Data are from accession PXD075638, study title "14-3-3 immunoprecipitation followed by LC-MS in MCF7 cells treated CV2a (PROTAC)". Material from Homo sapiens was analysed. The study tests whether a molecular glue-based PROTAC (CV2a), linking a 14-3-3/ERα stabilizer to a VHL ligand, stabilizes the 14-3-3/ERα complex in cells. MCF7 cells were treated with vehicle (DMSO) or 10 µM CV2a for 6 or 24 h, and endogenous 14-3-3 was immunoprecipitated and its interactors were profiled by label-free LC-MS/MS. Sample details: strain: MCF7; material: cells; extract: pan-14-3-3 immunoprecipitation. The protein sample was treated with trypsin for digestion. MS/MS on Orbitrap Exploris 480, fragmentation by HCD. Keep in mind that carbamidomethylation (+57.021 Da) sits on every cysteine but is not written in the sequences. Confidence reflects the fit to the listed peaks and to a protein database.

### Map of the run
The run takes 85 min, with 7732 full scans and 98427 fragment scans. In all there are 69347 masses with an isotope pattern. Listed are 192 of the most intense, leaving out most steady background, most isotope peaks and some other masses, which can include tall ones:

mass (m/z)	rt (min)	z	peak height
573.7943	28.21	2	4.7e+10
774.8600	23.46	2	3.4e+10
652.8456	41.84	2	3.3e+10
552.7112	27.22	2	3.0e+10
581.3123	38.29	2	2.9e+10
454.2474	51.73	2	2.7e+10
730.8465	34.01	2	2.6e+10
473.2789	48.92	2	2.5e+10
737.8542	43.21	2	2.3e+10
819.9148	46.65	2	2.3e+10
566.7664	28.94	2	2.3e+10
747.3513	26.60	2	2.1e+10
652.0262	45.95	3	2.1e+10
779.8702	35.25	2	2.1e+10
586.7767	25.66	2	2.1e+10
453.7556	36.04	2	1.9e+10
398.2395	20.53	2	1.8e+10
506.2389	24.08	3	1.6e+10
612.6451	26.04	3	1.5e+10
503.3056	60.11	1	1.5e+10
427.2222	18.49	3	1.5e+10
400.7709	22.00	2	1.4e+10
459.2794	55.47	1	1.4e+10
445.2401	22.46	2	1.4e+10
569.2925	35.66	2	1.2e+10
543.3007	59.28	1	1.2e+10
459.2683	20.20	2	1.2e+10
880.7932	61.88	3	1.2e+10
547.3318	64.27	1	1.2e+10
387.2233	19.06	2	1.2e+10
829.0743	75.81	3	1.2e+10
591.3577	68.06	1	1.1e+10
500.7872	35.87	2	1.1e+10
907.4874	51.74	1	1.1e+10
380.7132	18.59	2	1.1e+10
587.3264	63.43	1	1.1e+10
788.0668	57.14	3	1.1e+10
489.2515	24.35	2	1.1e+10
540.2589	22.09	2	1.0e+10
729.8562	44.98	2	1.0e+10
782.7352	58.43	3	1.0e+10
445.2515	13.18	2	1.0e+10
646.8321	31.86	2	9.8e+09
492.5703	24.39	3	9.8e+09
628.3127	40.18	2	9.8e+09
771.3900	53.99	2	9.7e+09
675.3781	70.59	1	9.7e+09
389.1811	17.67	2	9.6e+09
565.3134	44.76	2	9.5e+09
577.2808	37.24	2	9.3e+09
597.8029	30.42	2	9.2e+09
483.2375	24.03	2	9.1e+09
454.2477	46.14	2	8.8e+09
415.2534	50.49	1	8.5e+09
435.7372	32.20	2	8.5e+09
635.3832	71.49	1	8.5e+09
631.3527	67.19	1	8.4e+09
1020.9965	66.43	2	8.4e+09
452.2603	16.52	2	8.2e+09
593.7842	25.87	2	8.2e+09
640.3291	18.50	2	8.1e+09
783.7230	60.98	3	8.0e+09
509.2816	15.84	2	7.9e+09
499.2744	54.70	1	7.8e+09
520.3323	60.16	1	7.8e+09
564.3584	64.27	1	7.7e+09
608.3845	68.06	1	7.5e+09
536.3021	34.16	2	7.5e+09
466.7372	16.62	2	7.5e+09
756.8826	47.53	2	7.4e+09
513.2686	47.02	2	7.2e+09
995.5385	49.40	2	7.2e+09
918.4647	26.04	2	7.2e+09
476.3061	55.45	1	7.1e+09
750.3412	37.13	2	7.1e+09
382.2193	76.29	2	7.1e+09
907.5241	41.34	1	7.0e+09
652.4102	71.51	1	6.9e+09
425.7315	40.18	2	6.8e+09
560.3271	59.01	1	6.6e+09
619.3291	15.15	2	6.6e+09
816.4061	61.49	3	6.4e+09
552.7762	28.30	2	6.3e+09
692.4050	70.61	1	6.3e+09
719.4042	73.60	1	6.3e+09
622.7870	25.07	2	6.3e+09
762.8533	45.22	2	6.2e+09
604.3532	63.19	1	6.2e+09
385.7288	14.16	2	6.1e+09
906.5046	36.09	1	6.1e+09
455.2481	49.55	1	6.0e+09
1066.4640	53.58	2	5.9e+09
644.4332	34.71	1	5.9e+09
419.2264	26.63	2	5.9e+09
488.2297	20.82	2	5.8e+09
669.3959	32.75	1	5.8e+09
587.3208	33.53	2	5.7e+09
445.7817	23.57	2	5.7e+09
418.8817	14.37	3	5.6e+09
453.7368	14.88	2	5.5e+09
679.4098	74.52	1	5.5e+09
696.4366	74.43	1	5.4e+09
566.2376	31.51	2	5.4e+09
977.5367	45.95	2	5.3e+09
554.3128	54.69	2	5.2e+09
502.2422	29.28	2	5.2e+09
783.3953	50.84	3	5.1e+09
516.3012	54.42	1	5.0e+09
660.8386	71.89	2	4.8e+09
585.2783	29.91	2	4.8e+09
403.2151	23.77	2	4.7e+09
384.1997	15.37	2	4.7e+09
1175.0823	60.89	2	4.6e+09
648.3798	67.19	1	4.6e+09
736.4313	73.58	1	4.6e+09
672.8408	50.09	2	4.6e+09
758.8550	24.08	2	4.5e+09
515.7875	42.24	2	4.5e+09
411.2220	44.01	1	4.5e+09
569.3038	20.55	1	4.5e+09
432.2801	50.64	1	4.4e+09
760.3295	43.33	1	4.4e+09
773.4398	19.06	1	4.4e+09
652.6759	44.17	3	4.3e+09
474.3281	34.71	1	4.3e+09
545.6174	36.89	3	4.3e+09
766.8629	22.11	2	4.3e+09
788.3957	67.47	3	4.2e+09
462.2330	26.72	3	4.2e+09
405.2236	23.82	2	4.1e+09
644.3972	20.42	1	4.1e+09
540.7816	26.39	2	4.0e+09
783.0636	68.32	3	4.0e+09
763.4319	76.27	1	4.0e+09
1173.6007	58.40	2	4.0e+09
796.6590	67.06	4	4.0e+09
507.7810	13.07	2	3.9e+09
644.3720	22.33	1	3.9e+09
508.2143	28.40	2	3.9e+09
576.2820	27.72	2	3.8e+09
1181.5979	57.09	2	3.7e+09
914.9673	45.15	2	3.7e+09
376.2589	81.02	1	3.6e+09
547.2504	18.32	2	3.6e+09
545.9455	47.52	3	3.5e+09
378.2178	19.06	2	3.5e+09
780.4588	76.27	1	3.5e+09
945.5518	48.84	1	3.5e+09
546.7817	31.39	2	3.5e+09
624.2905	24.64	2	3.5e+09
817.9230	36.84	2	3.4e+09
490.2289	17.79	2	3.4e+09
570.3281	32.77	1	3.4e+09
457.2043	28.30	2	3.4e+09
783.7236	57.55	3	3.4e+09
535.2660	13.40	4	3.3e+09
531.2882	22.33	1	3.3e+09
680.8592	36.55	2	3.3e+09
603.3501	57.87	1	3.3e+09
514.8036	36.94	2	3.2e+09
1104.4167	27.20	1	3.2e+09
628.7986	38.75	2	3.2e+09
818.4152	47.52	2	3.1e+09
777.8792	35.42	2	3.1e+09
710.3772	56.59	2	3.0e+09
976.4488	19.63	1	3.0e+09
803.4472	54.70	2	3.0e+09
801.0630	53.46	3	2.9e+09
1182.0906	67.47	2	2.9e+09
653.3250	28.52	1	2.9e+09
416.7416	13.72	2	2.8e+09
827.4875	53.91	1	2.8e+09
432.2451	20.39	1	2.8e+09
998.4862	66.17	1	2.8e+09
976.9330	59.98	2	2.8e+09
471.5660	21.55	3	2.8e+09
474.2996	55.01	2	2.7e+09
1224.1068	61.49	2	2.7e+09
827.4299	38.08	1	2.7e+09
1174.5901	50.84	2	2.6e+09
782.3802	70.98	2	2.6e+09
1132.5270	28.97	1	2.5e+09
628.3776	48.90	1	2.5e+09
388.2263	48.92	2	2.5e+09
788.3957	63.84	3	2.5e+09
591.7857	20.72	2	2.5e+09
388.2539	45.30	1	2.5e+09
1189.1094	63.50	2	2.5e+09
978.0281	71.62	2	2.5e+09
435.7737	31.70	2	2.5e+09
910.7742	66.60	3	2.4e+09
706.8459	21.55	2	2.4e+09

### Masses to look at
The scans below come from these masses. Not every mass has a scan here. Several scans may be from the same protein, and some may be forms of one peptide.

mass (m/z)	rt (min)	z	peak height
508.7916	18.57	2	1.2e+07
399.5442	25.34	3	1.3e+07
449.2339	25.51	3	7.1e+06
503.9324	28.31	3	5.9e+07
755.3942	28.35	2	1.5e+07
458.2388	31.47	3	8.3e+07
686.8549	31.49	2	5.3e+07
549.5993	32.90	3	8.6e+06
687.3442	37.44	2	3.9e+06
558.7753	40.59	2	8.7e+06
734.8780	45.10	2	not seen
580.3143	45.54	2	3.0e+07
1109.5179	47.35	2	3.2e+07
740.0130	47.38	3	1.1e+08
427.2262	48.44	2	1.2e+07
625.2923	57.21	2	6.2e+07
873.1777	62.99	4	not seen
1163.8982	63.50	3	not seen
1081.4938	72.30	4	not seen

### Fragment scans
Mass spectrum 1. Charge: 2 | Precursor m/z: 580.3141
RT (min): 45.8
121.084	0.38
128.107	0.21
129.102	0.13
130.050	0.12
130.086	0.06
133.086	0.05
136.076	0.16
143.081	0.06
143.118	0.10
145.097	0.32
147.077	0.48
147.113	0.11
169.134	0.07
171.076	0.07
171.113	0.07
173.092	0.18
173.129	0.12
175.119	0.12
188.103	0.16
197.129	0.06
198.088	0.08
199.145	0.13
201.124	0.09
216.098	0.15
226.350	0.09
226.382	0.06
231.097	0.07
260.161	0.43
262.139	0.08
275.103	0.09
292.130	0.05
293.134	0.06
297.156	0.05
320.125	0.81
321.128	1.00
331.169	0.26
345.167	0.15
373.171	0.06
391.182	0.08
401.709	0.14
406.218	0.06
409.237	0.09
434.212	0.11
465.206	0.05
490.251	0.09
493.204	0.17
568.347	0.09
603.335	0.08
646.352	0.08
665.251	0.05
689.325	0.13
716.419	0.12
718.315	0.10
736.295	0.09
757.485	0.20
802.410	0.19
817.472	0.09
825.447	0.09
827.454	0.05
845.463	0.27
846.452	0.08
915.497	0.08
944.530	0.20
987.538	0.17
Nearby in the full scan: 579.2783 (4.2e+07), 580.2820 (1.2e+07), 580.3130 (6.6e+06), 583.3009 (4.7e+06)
Shortlist:
  NTVELLVEDK: very strong, 99%
Fragment annotation:
y7	845.46
y8	944.53
a2	188.10
b2	216.10
y1-H2O	129.10
y6	716.42
y1	147.11
y4	490.25
y5	603.34
b2-H2O	198.09
y2	262.14
y3	391.18
y1-NH3	130.09
y3-H2O	373.17
y7-H2O	827.45
b3-H2O	297.16

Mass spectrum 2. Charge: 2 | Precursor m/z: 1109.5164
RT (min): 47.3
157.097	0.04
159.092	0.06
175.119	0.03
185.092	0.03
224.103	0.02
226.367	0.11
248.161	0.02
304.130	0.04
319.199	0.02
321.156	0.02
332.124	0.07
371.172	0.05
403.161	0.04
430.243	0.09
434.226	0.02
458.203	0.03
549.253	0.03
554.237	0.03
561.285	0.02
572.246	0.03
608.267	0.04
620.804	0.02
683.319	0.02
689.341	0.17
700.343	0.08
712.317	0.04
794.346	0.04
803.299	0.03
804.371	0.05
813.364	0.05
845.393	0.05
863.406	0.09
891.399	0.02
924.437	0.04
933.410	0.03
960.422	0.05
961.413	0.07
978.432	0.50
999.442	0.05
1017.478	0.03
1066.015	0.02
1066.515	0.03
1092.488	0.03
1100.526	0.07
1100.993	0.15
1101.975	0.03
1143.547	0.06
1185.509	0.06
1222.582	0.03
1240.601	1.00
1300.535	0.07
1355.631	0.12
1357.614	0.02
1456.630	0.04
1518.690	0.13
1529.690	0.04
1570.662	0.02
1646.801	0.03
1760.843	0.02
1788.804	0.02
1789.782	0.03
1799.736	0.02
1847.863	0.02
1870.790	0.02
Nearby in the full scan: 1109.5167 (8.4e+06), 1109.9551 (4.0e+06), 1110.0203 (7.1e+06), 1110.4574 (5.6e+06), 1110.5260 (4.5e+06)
Shortlist:
  SPWSNKYDPPLEDGAMPSAR: very strong, 99%
Fragment annotation:
y12	1240.60
b8	978.43
y7	689.34
precursor-NH3++	1100.99
y14	1518.69
y13	1355.63
y4	430.24
b7	863.41
b6	700.34
b8-NH3	961.41
precursor-H2O++	1100.53
immonium W	159.09
y11	1143.55
b8-H2O	960.42
b3	371.17
y8	804.37
b7-H2O	845.39
y17++	924.44
a2	157.10
b13	1529.69
b4	458.20
b5	572.25
b5-H2O	554.24
y1	175.12
y18++	1017.48
y12-H2O	1222.58
y9	933.41
y15	1646.80
b2	185.09
b16	1788.80
y17	1847.86
y12++	620.80
b6-NH3	683.32
y16	1760.84
y5	561.29

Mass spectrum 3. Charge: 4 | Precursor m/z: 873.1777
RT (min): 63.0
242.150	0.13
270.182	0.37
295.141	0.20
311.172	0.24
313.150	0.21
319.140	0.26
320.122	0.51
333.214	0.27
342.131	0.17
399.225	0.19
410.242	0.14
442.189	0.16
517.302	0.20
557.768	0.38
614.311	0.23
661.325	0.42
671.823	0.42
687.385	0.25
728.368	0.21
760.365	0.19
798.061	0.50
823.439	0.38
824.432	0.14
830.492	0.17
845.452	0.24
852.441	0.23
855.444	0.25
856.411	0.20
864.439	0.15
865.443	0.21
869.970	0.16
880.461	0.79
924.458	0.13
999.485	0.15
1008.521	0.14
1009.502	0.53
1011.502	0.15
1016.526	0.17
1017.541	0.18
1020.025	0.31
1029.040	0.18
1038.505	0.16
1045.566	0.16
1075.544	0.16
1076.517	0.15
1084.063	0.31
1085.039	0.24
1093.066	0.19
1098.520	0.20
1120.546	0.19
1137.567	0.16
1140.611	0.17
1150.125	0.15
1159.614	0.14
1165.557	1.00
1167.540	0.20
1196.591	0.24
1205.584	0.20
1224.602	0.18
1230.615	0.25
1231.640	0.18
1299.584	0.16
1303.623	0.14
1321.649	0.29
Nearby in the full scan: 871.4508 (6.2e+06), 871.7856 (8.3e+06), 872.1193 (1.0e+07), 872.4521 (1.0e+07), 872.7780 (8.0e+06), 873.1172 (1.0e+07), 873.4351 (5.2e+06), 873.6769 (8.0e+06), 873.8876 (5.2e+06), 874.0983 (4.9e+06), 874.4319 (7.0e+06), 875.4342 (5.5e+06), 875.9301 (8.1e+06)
Shortlist:
  GLVEPVNVVDNGDGTHTVTYTPSQEGPYMVSVK: strong, 90%
Fragment annotation:
y8	880.46
y9	1009.50
y12++	661.33
y7	823.44
b3	270.18
y12	1321.65
y3	333.21
b21++	1085.04
PVN internal	311.17
PSQ internal	313.15
PSQ-H2O internal	295.14
b4	399.23
y10-NH3	1120.55
y11	1224.60
y10	1137.57
b21-NH3++	1076.52
PVNV internal	410.24

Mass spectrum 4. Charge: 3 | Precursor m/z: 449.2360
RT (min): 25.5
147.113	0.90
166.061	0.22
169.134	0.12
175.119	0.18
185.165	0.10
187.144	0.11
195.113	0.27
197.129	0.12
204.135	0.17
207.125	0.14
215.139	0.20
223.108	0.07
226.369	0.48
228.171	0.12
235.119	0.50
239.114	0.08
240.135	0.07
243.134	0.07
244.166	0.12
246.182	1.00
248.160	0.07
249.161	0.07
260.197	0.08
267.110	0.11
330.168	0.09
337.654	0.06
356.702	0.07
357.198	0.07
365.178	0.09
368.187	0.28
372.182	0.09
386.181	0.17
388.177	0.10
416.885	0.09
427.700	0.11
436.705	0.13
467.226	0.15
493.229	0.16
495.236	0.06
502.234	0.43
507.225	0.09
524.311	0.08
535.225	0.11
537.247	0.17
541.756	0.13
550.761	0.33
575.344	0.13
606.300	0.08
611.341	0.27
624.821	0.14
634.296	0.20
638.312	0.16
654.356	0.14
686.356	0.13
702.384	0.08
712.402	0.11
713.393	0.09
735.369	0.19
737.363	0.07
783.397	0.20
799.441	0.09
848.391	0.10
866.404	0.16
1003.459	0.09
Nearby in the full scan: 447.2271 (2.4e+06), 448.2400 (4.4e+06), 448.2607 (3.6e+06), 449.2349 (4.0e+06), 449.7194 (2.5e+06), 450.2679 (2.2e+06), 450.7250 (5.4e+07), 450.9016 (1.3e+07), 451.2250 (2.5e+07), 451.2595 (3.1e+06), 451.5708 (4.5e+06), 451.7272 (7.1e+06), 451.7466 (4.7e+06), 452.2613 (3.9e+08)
Shortlist:
  PHENGVHTIDVK: very strong, 99%
Fragment annotation:
y2	246.18
y1	147.11
b2	235.12
b10++	550.76
b6	634.30
b7++	386.18
HTID internal	467.23
a2	207.13
y11++	624.82
b8++	436.71
b10-H2O++	541.76
y5	575.34
y2-H2O	228.17
y6	712.40
b5	535.23
b8-H2O++	427.70
TID internal	330.17
y11+++	416.89
a6	606.30
y6++	356.70

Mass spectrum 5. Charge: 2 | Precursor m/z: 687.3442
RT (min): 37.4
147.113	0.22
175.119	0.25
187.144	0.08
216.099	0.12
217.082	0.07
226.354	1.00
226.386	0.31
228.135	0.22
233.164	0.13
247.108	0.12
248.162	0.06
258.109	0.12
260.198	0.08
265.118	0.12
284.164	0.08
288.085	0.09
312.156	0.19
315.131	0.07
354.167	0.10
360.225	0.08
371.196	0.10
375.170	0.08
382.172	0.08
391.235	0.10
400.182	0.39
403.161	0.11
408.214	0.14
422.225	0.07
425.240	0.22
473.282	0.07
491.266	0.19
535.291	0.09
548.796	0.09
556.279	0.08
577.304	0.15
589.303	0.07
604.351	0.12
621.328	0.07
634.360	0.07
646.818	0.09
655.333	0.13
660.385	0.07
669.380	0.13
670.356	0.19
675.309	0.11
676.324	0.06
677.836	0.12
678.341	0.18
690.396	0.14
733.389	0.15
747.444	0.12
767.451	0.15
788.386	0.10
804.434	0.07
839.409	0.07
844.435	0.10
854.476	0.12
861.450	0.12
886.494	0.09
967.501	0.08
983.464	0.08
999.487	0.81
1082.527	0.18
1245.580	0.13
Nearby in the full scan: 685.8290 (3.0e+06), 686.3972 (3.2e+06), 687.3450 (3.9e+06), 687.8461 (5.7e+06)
Shortlist:
  YGGPN[Deamidated]HIVGSPFK: strong, 95%
Fragment annotation:
y1	147.11
y9-H2O++	491.27
precursor-H2O++	678.34
y11++	577.30
y7	747.44
y3	391.24
y10++	548.80
y5	535.29
b10	983.46
b4	375.17
y6	634.36
b8	839.41

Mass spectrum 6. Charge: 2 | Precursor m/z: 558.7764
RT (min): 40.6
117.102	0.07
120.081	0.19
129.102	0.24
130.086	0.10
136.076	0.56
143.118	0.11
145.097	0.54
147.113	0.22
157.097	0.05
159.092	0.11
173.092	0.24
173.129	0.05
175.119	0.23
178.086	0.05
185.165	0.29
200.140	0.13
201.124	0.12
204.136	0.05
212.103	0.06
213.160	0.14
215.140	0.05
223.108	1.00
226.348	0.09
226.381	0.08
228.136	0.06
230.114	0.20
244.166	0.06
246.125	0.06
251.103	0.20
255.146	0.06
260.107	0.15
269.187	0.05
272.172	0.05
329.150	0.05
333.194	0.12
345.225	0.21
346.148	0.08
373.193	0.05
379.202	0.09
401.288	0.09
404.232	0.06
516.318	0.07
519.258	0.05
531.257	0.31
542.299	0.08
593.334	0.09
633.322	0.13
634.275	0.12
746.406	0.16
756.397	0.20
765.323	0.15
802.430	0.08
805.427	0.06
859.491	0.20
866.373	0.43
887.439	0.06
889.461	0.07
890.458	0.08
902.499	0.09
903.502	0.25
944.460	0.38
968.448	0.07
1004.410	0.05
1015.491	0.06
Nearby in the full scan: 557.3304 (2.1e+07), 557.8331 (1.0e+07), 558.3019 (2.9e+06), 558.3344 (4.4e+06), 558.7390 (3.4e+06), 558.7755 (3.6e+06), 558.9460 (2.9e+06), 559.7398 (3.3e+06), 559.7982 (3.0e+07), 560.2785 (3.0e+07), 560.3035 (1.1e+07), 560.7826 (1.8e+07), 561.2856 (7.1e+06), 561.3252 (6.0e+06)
Shortlist:
  TAGMYTLTMK: very strong, 99%
Fragment annotation:
immonium Y	136.08
a2	145.10
y8	944.46
b2	173.09
y1-H2O	129.10
y1	147.11
y6	756.40
b3	230.11
AGM internal	260.11
y1-NH3	130.09
y3	379.20
y5	593.33
y9	1015.49
y7	887.44
b3-H2O	212.10

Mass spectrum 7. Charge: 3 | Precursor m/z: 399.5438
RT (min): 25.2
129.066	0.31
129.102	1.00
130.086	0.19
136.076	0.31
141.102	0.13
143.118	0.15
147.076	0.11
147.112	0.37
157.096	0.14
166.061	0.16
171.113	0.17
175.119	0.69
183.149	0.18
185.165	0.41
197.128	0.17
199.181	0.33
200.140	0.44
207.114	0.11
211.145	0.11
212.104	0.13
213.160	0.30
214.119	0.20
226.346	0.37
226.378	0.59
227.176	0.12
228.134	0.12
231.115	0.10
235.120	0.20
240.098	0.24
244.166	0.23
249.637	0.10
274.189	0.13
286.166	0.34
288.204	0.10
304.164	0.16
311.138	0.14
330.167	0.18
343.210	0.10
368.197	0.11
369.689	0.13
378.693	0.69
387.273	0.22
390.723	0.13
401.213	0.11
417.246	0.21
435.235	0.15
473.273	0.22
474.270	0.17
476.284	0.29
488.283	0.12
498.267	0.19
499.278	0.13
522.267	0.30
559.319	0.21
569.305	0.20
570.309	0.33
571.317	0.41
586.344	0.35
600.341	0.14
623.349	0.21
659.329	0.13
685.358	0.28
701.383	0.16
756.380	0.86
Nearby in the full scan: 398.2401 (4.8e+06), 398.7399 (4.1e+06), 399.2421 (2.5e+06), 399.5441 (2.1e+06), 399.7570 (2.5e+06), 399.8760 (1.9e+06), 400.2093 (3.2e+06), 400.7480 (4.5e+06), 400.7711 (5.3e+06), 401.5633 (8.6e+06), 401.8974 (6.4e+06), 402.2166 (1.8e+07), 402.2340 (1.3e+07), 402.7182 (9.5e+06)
Shortlist:
  GGVNIPHSPYR: very strong, 99%
Fragment annotation:
y6	756.38
y6++	378.69
y1	175.12
immonium Y	136.08
y4	522.27
b3	214.12
y5++	330.17
y3	435.24
b4-NH3	311.14
y6-H2O++	369.69
y5	659.33

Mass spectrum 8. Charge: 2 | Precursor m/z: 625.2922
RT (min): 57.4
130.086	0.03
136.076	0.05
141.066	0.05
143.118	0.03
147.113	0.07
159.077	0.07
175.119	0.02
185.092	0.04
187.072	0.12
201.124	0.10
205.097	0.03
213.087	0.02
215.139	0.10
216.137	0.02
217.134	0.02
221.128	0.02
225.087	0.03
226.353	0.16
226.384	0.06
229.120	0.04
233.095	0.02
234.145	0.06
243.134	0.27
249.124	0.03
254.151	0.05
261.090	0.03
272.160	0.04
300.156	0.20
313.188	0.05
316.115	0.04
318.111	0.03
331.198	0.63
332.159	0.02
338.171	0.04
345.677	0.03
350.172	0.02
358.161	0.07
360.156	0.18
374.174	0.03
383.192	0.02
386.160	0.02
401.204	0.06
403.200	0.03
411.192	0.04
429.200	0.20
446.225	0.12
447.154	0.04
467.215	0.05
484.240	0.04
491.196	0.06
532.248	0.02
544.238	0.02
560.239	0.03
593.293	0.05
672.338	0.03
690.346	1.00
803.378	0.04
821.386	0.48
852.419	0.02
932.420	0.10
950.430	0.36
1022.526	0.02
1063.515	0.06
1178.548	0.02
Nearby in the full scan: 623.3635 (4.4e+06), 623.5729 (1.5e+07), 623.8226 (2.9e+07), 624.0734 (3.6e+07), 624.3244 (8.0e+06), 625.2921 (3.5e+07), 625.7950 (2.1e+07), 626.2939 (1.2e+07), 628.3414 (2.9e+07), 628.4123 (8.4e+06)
Shortlist:
  ADIEMPFDPSK: very strong, 99%
Fragment annotation:
y6	690.35
y3	331.20
y7	821.39
y8	950.43
IE internal	243.13
b4	429.20
b3	300.16
PFD internal	360.16
y4	446.23
b2	187.07
y8-H2O	932.42
DI-CO internal	201.12
IE-CO internal	215.14
DIE internal	358.16
y1	147.11
a2	159.08
y9	1063.52
MPFD internal	491.20
a4	401.20
y2	234.15
y5	593.29
y3-H2O	313.19
a3	272.16
PS internal	185.09
DI internal	229.12
y7-H2O	803.38
y6-H2O	672.34
y6++	345.68
b5	560.24
IEM internal	374.17
y1-NH3	130.09
EM internal	261.09
EM-CO internal	233.10
a5	532.25
PFDPS internal	544.24
y2-H2O	216.14
y10	1178.55
DP internal	213.09

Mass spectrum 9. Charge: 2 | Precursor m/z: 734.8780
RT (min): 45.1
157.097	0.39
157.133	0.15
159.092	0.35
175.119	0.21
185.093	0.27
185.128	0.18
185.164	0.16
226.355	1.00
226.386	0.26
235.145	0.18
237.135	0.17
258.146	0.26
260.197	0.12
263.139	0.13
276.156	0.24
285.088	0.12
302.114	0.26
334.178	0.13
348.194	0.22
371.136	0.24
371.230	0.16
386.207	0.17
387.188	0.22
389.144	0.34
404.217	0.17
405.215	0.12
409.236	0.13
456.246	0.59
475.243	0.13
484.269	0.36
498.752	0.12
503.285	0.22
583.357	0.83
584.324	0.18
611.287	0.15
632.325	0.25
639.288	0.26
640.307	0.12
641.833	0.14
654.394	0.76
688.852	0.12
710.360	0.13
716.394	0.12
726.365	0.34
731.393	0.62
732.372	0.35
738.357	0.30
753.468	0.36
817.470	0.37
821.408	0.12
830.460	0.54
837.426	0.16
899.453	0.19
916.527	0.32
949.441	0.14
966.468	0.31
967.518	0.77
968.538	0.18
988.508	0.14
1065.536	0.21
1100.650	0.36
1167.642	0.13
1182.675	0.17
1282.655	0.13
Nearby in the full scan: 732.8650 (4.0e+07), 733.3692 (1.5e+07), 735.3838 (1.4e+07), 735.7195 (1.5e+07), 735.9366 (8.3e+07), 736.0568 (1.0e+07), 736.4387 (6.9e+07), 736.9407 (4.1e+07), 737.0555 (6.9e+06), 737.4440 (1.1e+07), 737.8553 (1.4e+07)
Shortlist:
  WDSIHVVEVQEK: very strong, 99%
Fragment annotation:
y8	967.52
y6	731.39
VEVQ internal	456.25
y7	830.46
y8++	484.27
immonium W	159.09
b3	389.14
precursor-NH3++	726.37
b8	966.47
b6	738.36
y2-H2O	258.15
b2	302.11
b5	639.29
y5	632.33
b3-H2O	371.14
y2	276.16
y3-NH3	387.19
y4	503.29
b9	1065.54
y10++	584.32
y3	404.22
y3-H2O	386.21
HV internal	237.14
b7	837.43
y11++	641.83
y10	1167.64
a6	710.36
y11	1282.66

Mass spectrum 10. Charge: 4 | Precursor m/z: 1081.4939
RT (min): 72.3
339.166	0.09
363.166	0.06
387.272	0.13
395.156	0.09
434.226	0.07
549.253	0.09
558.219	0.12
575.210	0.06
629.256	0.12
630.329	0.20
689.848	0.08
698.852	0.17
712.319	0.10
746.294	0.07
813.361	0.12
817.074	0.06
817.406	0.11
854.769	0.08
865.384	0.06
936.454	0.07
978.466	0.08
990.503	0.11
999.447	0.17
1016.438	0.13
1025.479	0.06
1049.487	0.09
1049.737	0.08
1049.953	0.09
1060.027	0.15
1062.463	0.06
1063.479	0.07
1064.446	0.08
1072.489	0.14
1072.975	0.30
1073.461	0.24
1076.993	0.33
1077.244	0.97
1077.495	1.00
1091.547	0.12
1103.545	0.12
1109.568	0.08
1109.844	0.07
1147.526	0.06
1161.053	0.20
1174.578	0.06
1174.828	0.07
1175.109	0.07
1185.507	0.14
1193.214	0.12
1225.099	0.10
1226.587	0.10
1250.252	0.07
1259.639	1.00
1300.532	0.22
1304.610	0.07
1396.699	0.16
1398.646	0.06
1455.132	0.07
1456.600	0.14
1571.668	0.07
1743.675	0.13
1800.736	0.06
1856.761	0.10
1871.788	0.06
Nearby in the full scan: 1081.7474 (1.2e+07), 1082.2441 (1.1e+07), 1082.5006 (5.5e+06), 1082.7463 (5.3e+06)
Shortlist:
  EPGEYAVHIMCDDEDIKDSPYMAFIHPATGGYNPDLVR: strong, 90%
Fragment annotation:
precursor-NH3++++ isotope	1077.50
y12	1259.64
precursor-NH3++++	1077.24
precursor-H2O++++	1076.99
y12++	630.33
y21++	1161.05
y13++	698.85
y13	1396.70
y19++	1060.03
y3	387.27
b15-H2O	1743.68
y20++	1103.55
y10	1091.55
y31+++	1193.21
b5-H2O	558.22
b6-H2O	629.26
y22+++ isotope	817.41
y9	990.50
b16-H2O	1856.76
y22++	1225.10
b4-H2O	395.16
y23+++	854.77
y13-H2O++	689.85
b9-H2O	978.47
y29+++	1109.84
b25-H2O++	1455.13
y37+++	1398.65
b8-H2O	865.38
y22+++	817.07
y30+++	1147.53

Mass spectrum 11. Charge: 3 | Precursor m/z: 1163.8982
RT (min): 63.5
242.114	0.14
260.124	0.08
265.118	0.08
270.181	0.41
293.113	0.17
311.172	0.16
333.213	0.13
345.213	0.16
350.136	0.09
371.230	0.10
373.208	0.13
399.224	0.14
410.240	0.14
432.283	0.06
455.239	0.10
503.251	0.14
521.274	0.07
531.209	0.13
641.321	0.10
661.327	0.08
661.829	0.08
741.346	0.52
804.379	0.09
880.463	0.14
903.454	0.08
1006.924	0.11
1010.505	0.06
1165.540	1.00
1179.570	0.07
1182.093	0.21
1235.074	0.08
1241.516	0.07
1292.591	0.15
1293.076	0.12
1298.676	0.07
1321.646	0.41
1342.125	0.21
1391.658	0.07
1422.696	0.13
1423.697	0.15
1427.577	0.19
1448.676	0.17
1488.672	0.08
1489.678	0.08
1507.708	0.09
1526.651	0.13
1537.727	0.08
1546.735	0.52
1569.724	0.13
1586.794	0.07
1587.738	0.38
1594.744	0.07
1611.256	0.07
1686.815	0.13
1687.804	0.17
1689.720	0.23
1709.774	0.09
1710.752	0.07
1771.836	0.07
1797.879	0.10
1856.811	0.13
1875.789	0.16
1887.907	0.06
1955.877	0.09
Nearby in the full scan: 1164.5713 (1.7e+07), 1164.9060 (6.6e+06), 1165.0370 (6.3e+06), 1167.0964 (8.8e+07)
Same neutral mass as scan 3, at another charge. The peaks in common include that scan's b3, b4, y3, y8, y12 and y12++.
Shortlist:
  GLVEPVNVVDNGDGTHTVTYTPSQEGPYMVSVK: strong, 90%
Fragment annotation:
b3	270.18
y12	1321.65
b17-NH3	1687.80
PVN internal	311.17
y13 isotope	1423.70
y8	880.46
PVNV internal	410.24
b4	399.22
y3	333.21
y15	1686.82
y13	1422.70
a4	371.23
y12++ isotope	661.83
y12++	661.33
y29-NH3++	1537.73
b19-NH3	1887.91
y4	432.28

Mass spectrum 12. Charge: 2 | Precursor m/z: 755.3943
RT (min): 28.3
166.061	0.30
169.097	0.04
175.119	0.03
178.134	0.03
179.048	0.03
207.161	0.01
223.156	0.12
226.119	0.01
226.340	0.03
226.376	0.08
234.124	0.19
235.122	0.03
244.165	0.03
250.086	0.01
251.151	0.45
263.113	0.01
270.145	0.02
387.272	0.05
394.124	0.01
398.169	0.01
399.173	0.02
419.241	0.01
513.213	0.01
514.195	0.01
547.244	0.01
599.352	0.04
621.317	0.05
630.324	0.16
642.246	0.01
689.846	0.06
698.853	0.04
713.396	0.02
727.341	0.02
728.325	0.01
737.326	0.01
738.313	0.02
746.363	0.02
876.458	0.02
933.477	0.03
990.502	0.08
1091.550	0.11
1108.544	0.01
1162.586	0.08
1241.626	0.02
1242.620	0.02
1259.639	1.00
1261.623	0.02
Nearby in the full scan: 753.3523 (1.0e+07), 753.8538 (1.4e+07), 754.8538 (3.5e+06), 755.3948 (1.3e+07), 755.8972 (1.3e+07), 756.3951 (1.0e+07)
Against scan 10, the neutral mass is about 2813.17 Da lighter. The peaks in common include that scan's y3, y9, y10, y12, y12++ and y13++.
Shortlist:
  IHPATGGYNPDLVR: very strong, 99%
Fragment annotation:
y12	1259.64
b2	251.15
y12++	630.32
a2	223.16
y10	1091.55
y9	990.50
y11	1162.59
y13-H2O++	689.85
y3	387.27
y12-H2O++	621.32
y13++	698.85
y5	599.35
PA internal	169.10
y1	175.12
y8	933.48
y6	713.40
y7	876.46
PAT internal	270.15
y12-NH3	1242.62
y12-H2O	1241.63
b4	419.24

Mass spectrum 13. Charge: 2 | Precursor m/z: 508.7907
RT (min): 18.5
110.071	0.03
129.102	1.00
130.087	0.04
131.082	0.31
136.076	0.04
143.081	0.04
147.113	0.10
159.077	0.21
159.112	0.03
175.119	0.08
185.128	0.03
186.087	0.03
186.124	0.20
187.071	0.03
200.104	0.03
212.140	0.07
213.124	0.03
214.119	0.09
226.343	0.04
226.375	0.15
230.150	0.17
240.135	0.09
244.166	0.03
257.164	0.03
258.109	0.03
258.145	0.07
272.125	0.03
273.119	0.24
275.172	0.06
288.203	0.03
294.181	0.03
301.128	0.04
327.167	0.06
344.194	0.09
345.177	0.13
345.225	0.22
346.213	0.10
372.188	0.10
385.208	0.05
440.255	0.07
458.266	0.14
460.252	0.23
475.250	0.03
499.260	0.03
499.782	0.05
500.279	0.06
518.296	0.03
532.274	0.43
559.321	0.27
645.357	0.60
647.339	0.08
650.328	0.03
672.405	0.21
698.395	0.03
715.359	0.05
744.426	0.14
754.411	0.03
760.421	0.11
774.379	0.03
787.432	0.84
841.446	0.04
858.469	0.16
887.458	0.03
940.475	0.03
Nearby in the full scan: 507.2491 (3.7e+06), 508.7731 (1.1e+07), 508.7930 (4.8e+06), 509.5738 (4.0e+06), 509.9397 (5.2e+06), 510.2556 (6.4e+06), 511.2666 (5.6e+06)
Shortlist:
  TKDIVN[Deamidated]GLR: very strong, 98%
Fragment annotation:
y7	787.43
y5	559.32
y4	460.25
y3	345.23
y6	672.41
b2	230.15
b4	458.27
b3	345.18
y1	175.12
b2-H2O	212.14
b4-H2O	440.26
b3-H2O	327.17
precursor-NH3++	500.28
precursor-H2O++	499.78
IVN[Deamidated]G internal	385.21
VN[Deamidated]G internal	272.13
b2-NH3	213.12
y2	288.20

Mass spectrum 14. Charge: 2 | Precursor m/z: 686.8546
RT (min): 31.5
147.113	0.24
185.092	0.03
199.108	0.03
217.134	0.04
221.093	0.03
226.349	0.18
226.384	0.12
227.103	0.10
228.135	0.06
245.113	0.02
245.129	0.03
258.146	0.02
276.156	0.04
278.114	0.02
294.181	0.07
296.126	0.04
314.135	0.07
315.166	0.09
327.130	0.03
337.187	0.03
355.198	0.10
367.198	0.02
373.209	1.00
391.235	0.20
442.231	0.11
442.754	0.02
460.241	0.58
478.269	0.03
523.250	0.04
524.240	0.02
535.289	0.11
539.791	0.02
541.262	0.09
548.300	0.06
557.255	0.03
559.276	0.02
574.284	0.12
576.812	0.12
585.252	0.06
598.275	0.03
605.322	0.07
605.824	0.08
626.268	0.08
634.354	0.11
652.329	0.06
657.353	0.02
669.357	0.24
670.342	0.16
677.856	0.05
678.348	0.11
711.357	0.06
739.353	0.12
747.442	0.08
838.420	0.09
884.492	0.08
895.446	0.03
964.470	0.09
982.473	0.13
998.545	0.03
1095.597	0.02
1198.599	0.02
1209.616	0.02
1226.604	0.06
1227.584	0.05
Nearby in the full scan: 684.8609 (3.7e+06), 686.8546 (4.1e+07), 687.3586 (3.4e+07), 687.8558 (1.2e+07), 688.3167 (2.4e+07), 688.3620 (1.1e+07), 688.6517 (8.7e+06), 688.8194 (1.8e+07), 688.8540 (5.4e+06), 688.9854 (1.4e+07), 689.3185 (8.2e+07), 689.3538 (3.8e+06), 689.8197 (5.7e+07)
Against scan 5, the neutral mass is about 0.98 Da lighter. Recurring here: scan 5's y1, y3, y5, y6 and y7. Moved by the same mass, divided by the ion's charge: that scan's b8 to 838.42, b10 to 982.47, y10++ to 548.30, y11++ to 576.81.
Shortlist:
  YGGPNHIVGSPFK: very strong, 99%
Fragment annotation:
y1	147.11
y3	391.24
b10	982.47
b7	739.35
y11++	576.81
y6	634.35
y5	535.29
precursor-NH3++	678.35
b10-H2O	964.47
b8	838.42
y7	747.44
b6	626.27
y12++ isotope	605.82
y8	884.49
y12++	605.32
y2	294.18
b12	1226.60
a7	711.36
y10++	548.30
precursor-H2O++	677.86
b2	221.09
a6	598.28
b9	895.45
y4	478.27
y9	998.55
y10	1095.60
y8++	442.75
a12	1198.60
y10-NH3++	539.79
b3	278.11

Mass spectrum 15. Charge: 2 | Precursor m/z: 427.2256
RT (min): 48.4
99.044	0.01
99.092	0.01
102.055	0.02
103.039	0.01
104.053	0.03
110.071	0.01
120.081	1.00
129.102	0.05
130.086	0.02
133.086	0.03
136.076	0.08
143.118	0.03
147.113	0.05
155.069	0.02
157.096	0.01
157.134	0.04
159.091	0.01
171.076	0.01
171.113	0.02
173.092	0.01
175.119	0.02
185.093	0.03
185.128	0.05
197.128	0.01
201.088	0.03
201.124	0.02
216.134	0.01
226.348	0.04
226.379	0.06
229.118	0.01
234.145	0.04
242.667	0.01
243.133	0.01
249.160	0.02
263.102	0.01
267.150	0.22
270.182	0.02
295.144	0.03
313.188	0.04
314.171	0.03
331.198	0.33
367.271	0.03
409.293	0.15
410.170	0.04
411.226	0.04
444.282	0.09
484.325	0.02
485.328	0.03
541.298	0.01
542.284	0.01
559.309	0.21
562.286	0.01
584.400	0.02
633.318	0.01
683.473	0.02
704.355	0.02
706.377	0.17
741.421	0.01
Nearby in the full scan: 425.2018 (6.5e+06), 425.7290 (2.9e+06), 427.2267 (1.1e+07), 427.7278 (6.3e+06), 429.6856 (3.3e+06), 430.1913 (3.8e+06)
Shortlist:
  FFDLPSK: very strong, 99%
Fragment annotation:
immonium F	120.08
y3	331.20
a2	267.15
y5	559.31
y6	706.38
y4	444.28
y1	147.11
y1-H2O	129.10
y2	234.15
y3-H2O	313.19
b3	410.17
b2	295.14
PS internal	185.09
y3-NH3	314.17
DL-CO internal	201.12
y1-NH3	130.09
DL internal	229.12
PS-CO internal	157.10
FD internal	263.10
y5-H2O	541.30
y5-NH3	542.28
y2-H2O	216.13

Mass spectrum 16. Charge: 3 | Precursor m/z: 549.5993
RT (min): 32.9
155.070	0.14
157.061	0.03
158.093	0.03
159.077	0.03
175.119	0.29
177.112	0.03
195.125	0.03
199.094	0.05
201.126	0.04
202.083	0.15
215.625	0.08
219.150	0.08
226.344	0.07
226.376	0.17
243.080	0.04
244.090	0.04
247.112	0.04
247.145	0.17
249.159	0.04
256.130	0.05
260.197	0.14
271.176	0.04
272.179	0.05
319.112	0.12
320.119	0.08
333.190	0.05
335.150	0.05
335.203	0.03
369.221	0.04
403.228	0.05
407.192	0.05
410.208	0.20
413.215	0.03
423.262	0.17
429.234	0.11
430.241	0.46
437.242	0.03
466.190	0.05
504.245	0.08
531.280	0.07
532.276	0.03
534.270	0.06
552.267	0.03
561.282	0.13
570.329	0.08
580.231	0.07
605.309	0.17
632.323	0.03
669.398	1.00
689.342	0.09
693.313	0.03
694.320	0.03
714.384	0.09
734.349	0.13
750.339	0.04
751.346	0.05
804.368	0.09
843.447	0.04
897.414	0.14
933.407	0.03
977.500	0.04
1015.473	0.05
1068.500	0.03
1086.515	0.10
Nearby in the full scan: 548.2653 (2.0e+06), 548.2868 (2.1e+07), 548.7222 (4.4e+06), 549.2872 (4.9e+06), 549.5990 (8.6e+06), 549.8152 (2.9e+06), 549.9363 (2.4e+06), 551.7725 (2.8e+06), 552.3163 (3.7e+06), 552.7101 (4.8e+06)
Against scan 2, this peptide measures about 571.24 Da lighter. Shared peaks include that scan's y1, y4, y5, y7, y8 and y9. Shifted by that mass: that scan's b8 to 407.19 (b3 here).
Shortlist:
  KYDPPLEDGAMPSAR: very strong, 99%
Fragment annotation:
y4	430.24
y1	175.12
y5	561.28
b10	1086.52
b6	714.38
y8	804.37
y7	689.34
y4++	215.63
b4	504.25
b9	1015.47
y14-NH3++	751.35
PSA internal	256.13
b3	407.19
y3	333.19
y9	933.41
PPLED internal	552.27
b10-H2O	1068.50
PPLE internal	437.24
y6	632.32
y1-NH3	158.09
y4-NH3	413.22

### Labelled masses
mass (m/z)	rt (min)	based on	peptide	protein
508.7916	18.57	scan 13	TKDIVN[Deamidated]GLR	CAPZB
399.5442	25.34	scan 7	GGVNIPHSPYR	FLNB
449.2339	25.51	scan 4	PHENGVHTIDVK	FLNB
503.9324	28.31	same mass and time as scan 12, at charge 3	IHPATGGYNPDLVR	FLNB
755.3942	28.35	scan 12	IHPATGGYNPDLVR	FLNB
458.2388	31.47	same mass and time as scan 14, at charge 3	YGGPNHIVGSPFK	FLNB
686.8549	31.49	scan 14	YGGPNHIVGSPFK	FLNB
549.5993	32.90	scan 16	KYDPPLEDGAMPSAR	CAPZB
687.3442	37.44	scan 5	YGGPN[Deamidated]HIVGSPFK	FLNB
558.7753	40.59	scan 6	TAGMYTLTMK	FLNB
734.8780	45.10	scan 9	WDSIHVVEVQEK	CAPZB
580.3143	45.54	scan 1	NTVELLVEDK	FLNB
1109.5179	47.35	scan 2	SPWSNKYDPPLEDGAMPSAR	CAPZB
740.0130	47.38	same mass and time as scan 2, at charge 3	SPWSNKYDPPLEDGAMPSAR	CAPZB
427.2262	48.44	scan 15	FFDLPSK	TESK2
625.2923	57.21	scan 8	ADIEMPFDPSK	FLNB
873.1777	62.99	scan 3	GLVEPVNVVDNGDGTHTVTYTPSQEGPYMVSVK	FLNB
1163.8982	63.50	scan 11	GLVEPVNVVDNGDGTHTVTYTPSQEGPYMVSVK	FLNB
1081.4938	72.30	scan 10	EPGEYAVHIMCDDEDIKDSPYMAFIHPATGGYNPDLVR	FLNB

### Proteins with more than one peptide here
- Scans 1, 3, 4, 5, 6, 7, 8, 10, 11, 12 and 14: 9 peptides of Filamin-B (FLNB, O75369). These scans cover residues 400-409, 612-649, 723-733, 1125-1135, 1198-1207, 1464-1496, 2349-2360 and 2456-2468 of its 2602 residues.
- Scans 2, 9, 13 and 16: 4 peptides of F-actin-capping protein subunit beta (CAPZB, P47756). These scans cover residues 73-92, 148-159 and 236-244 of its 272 residues.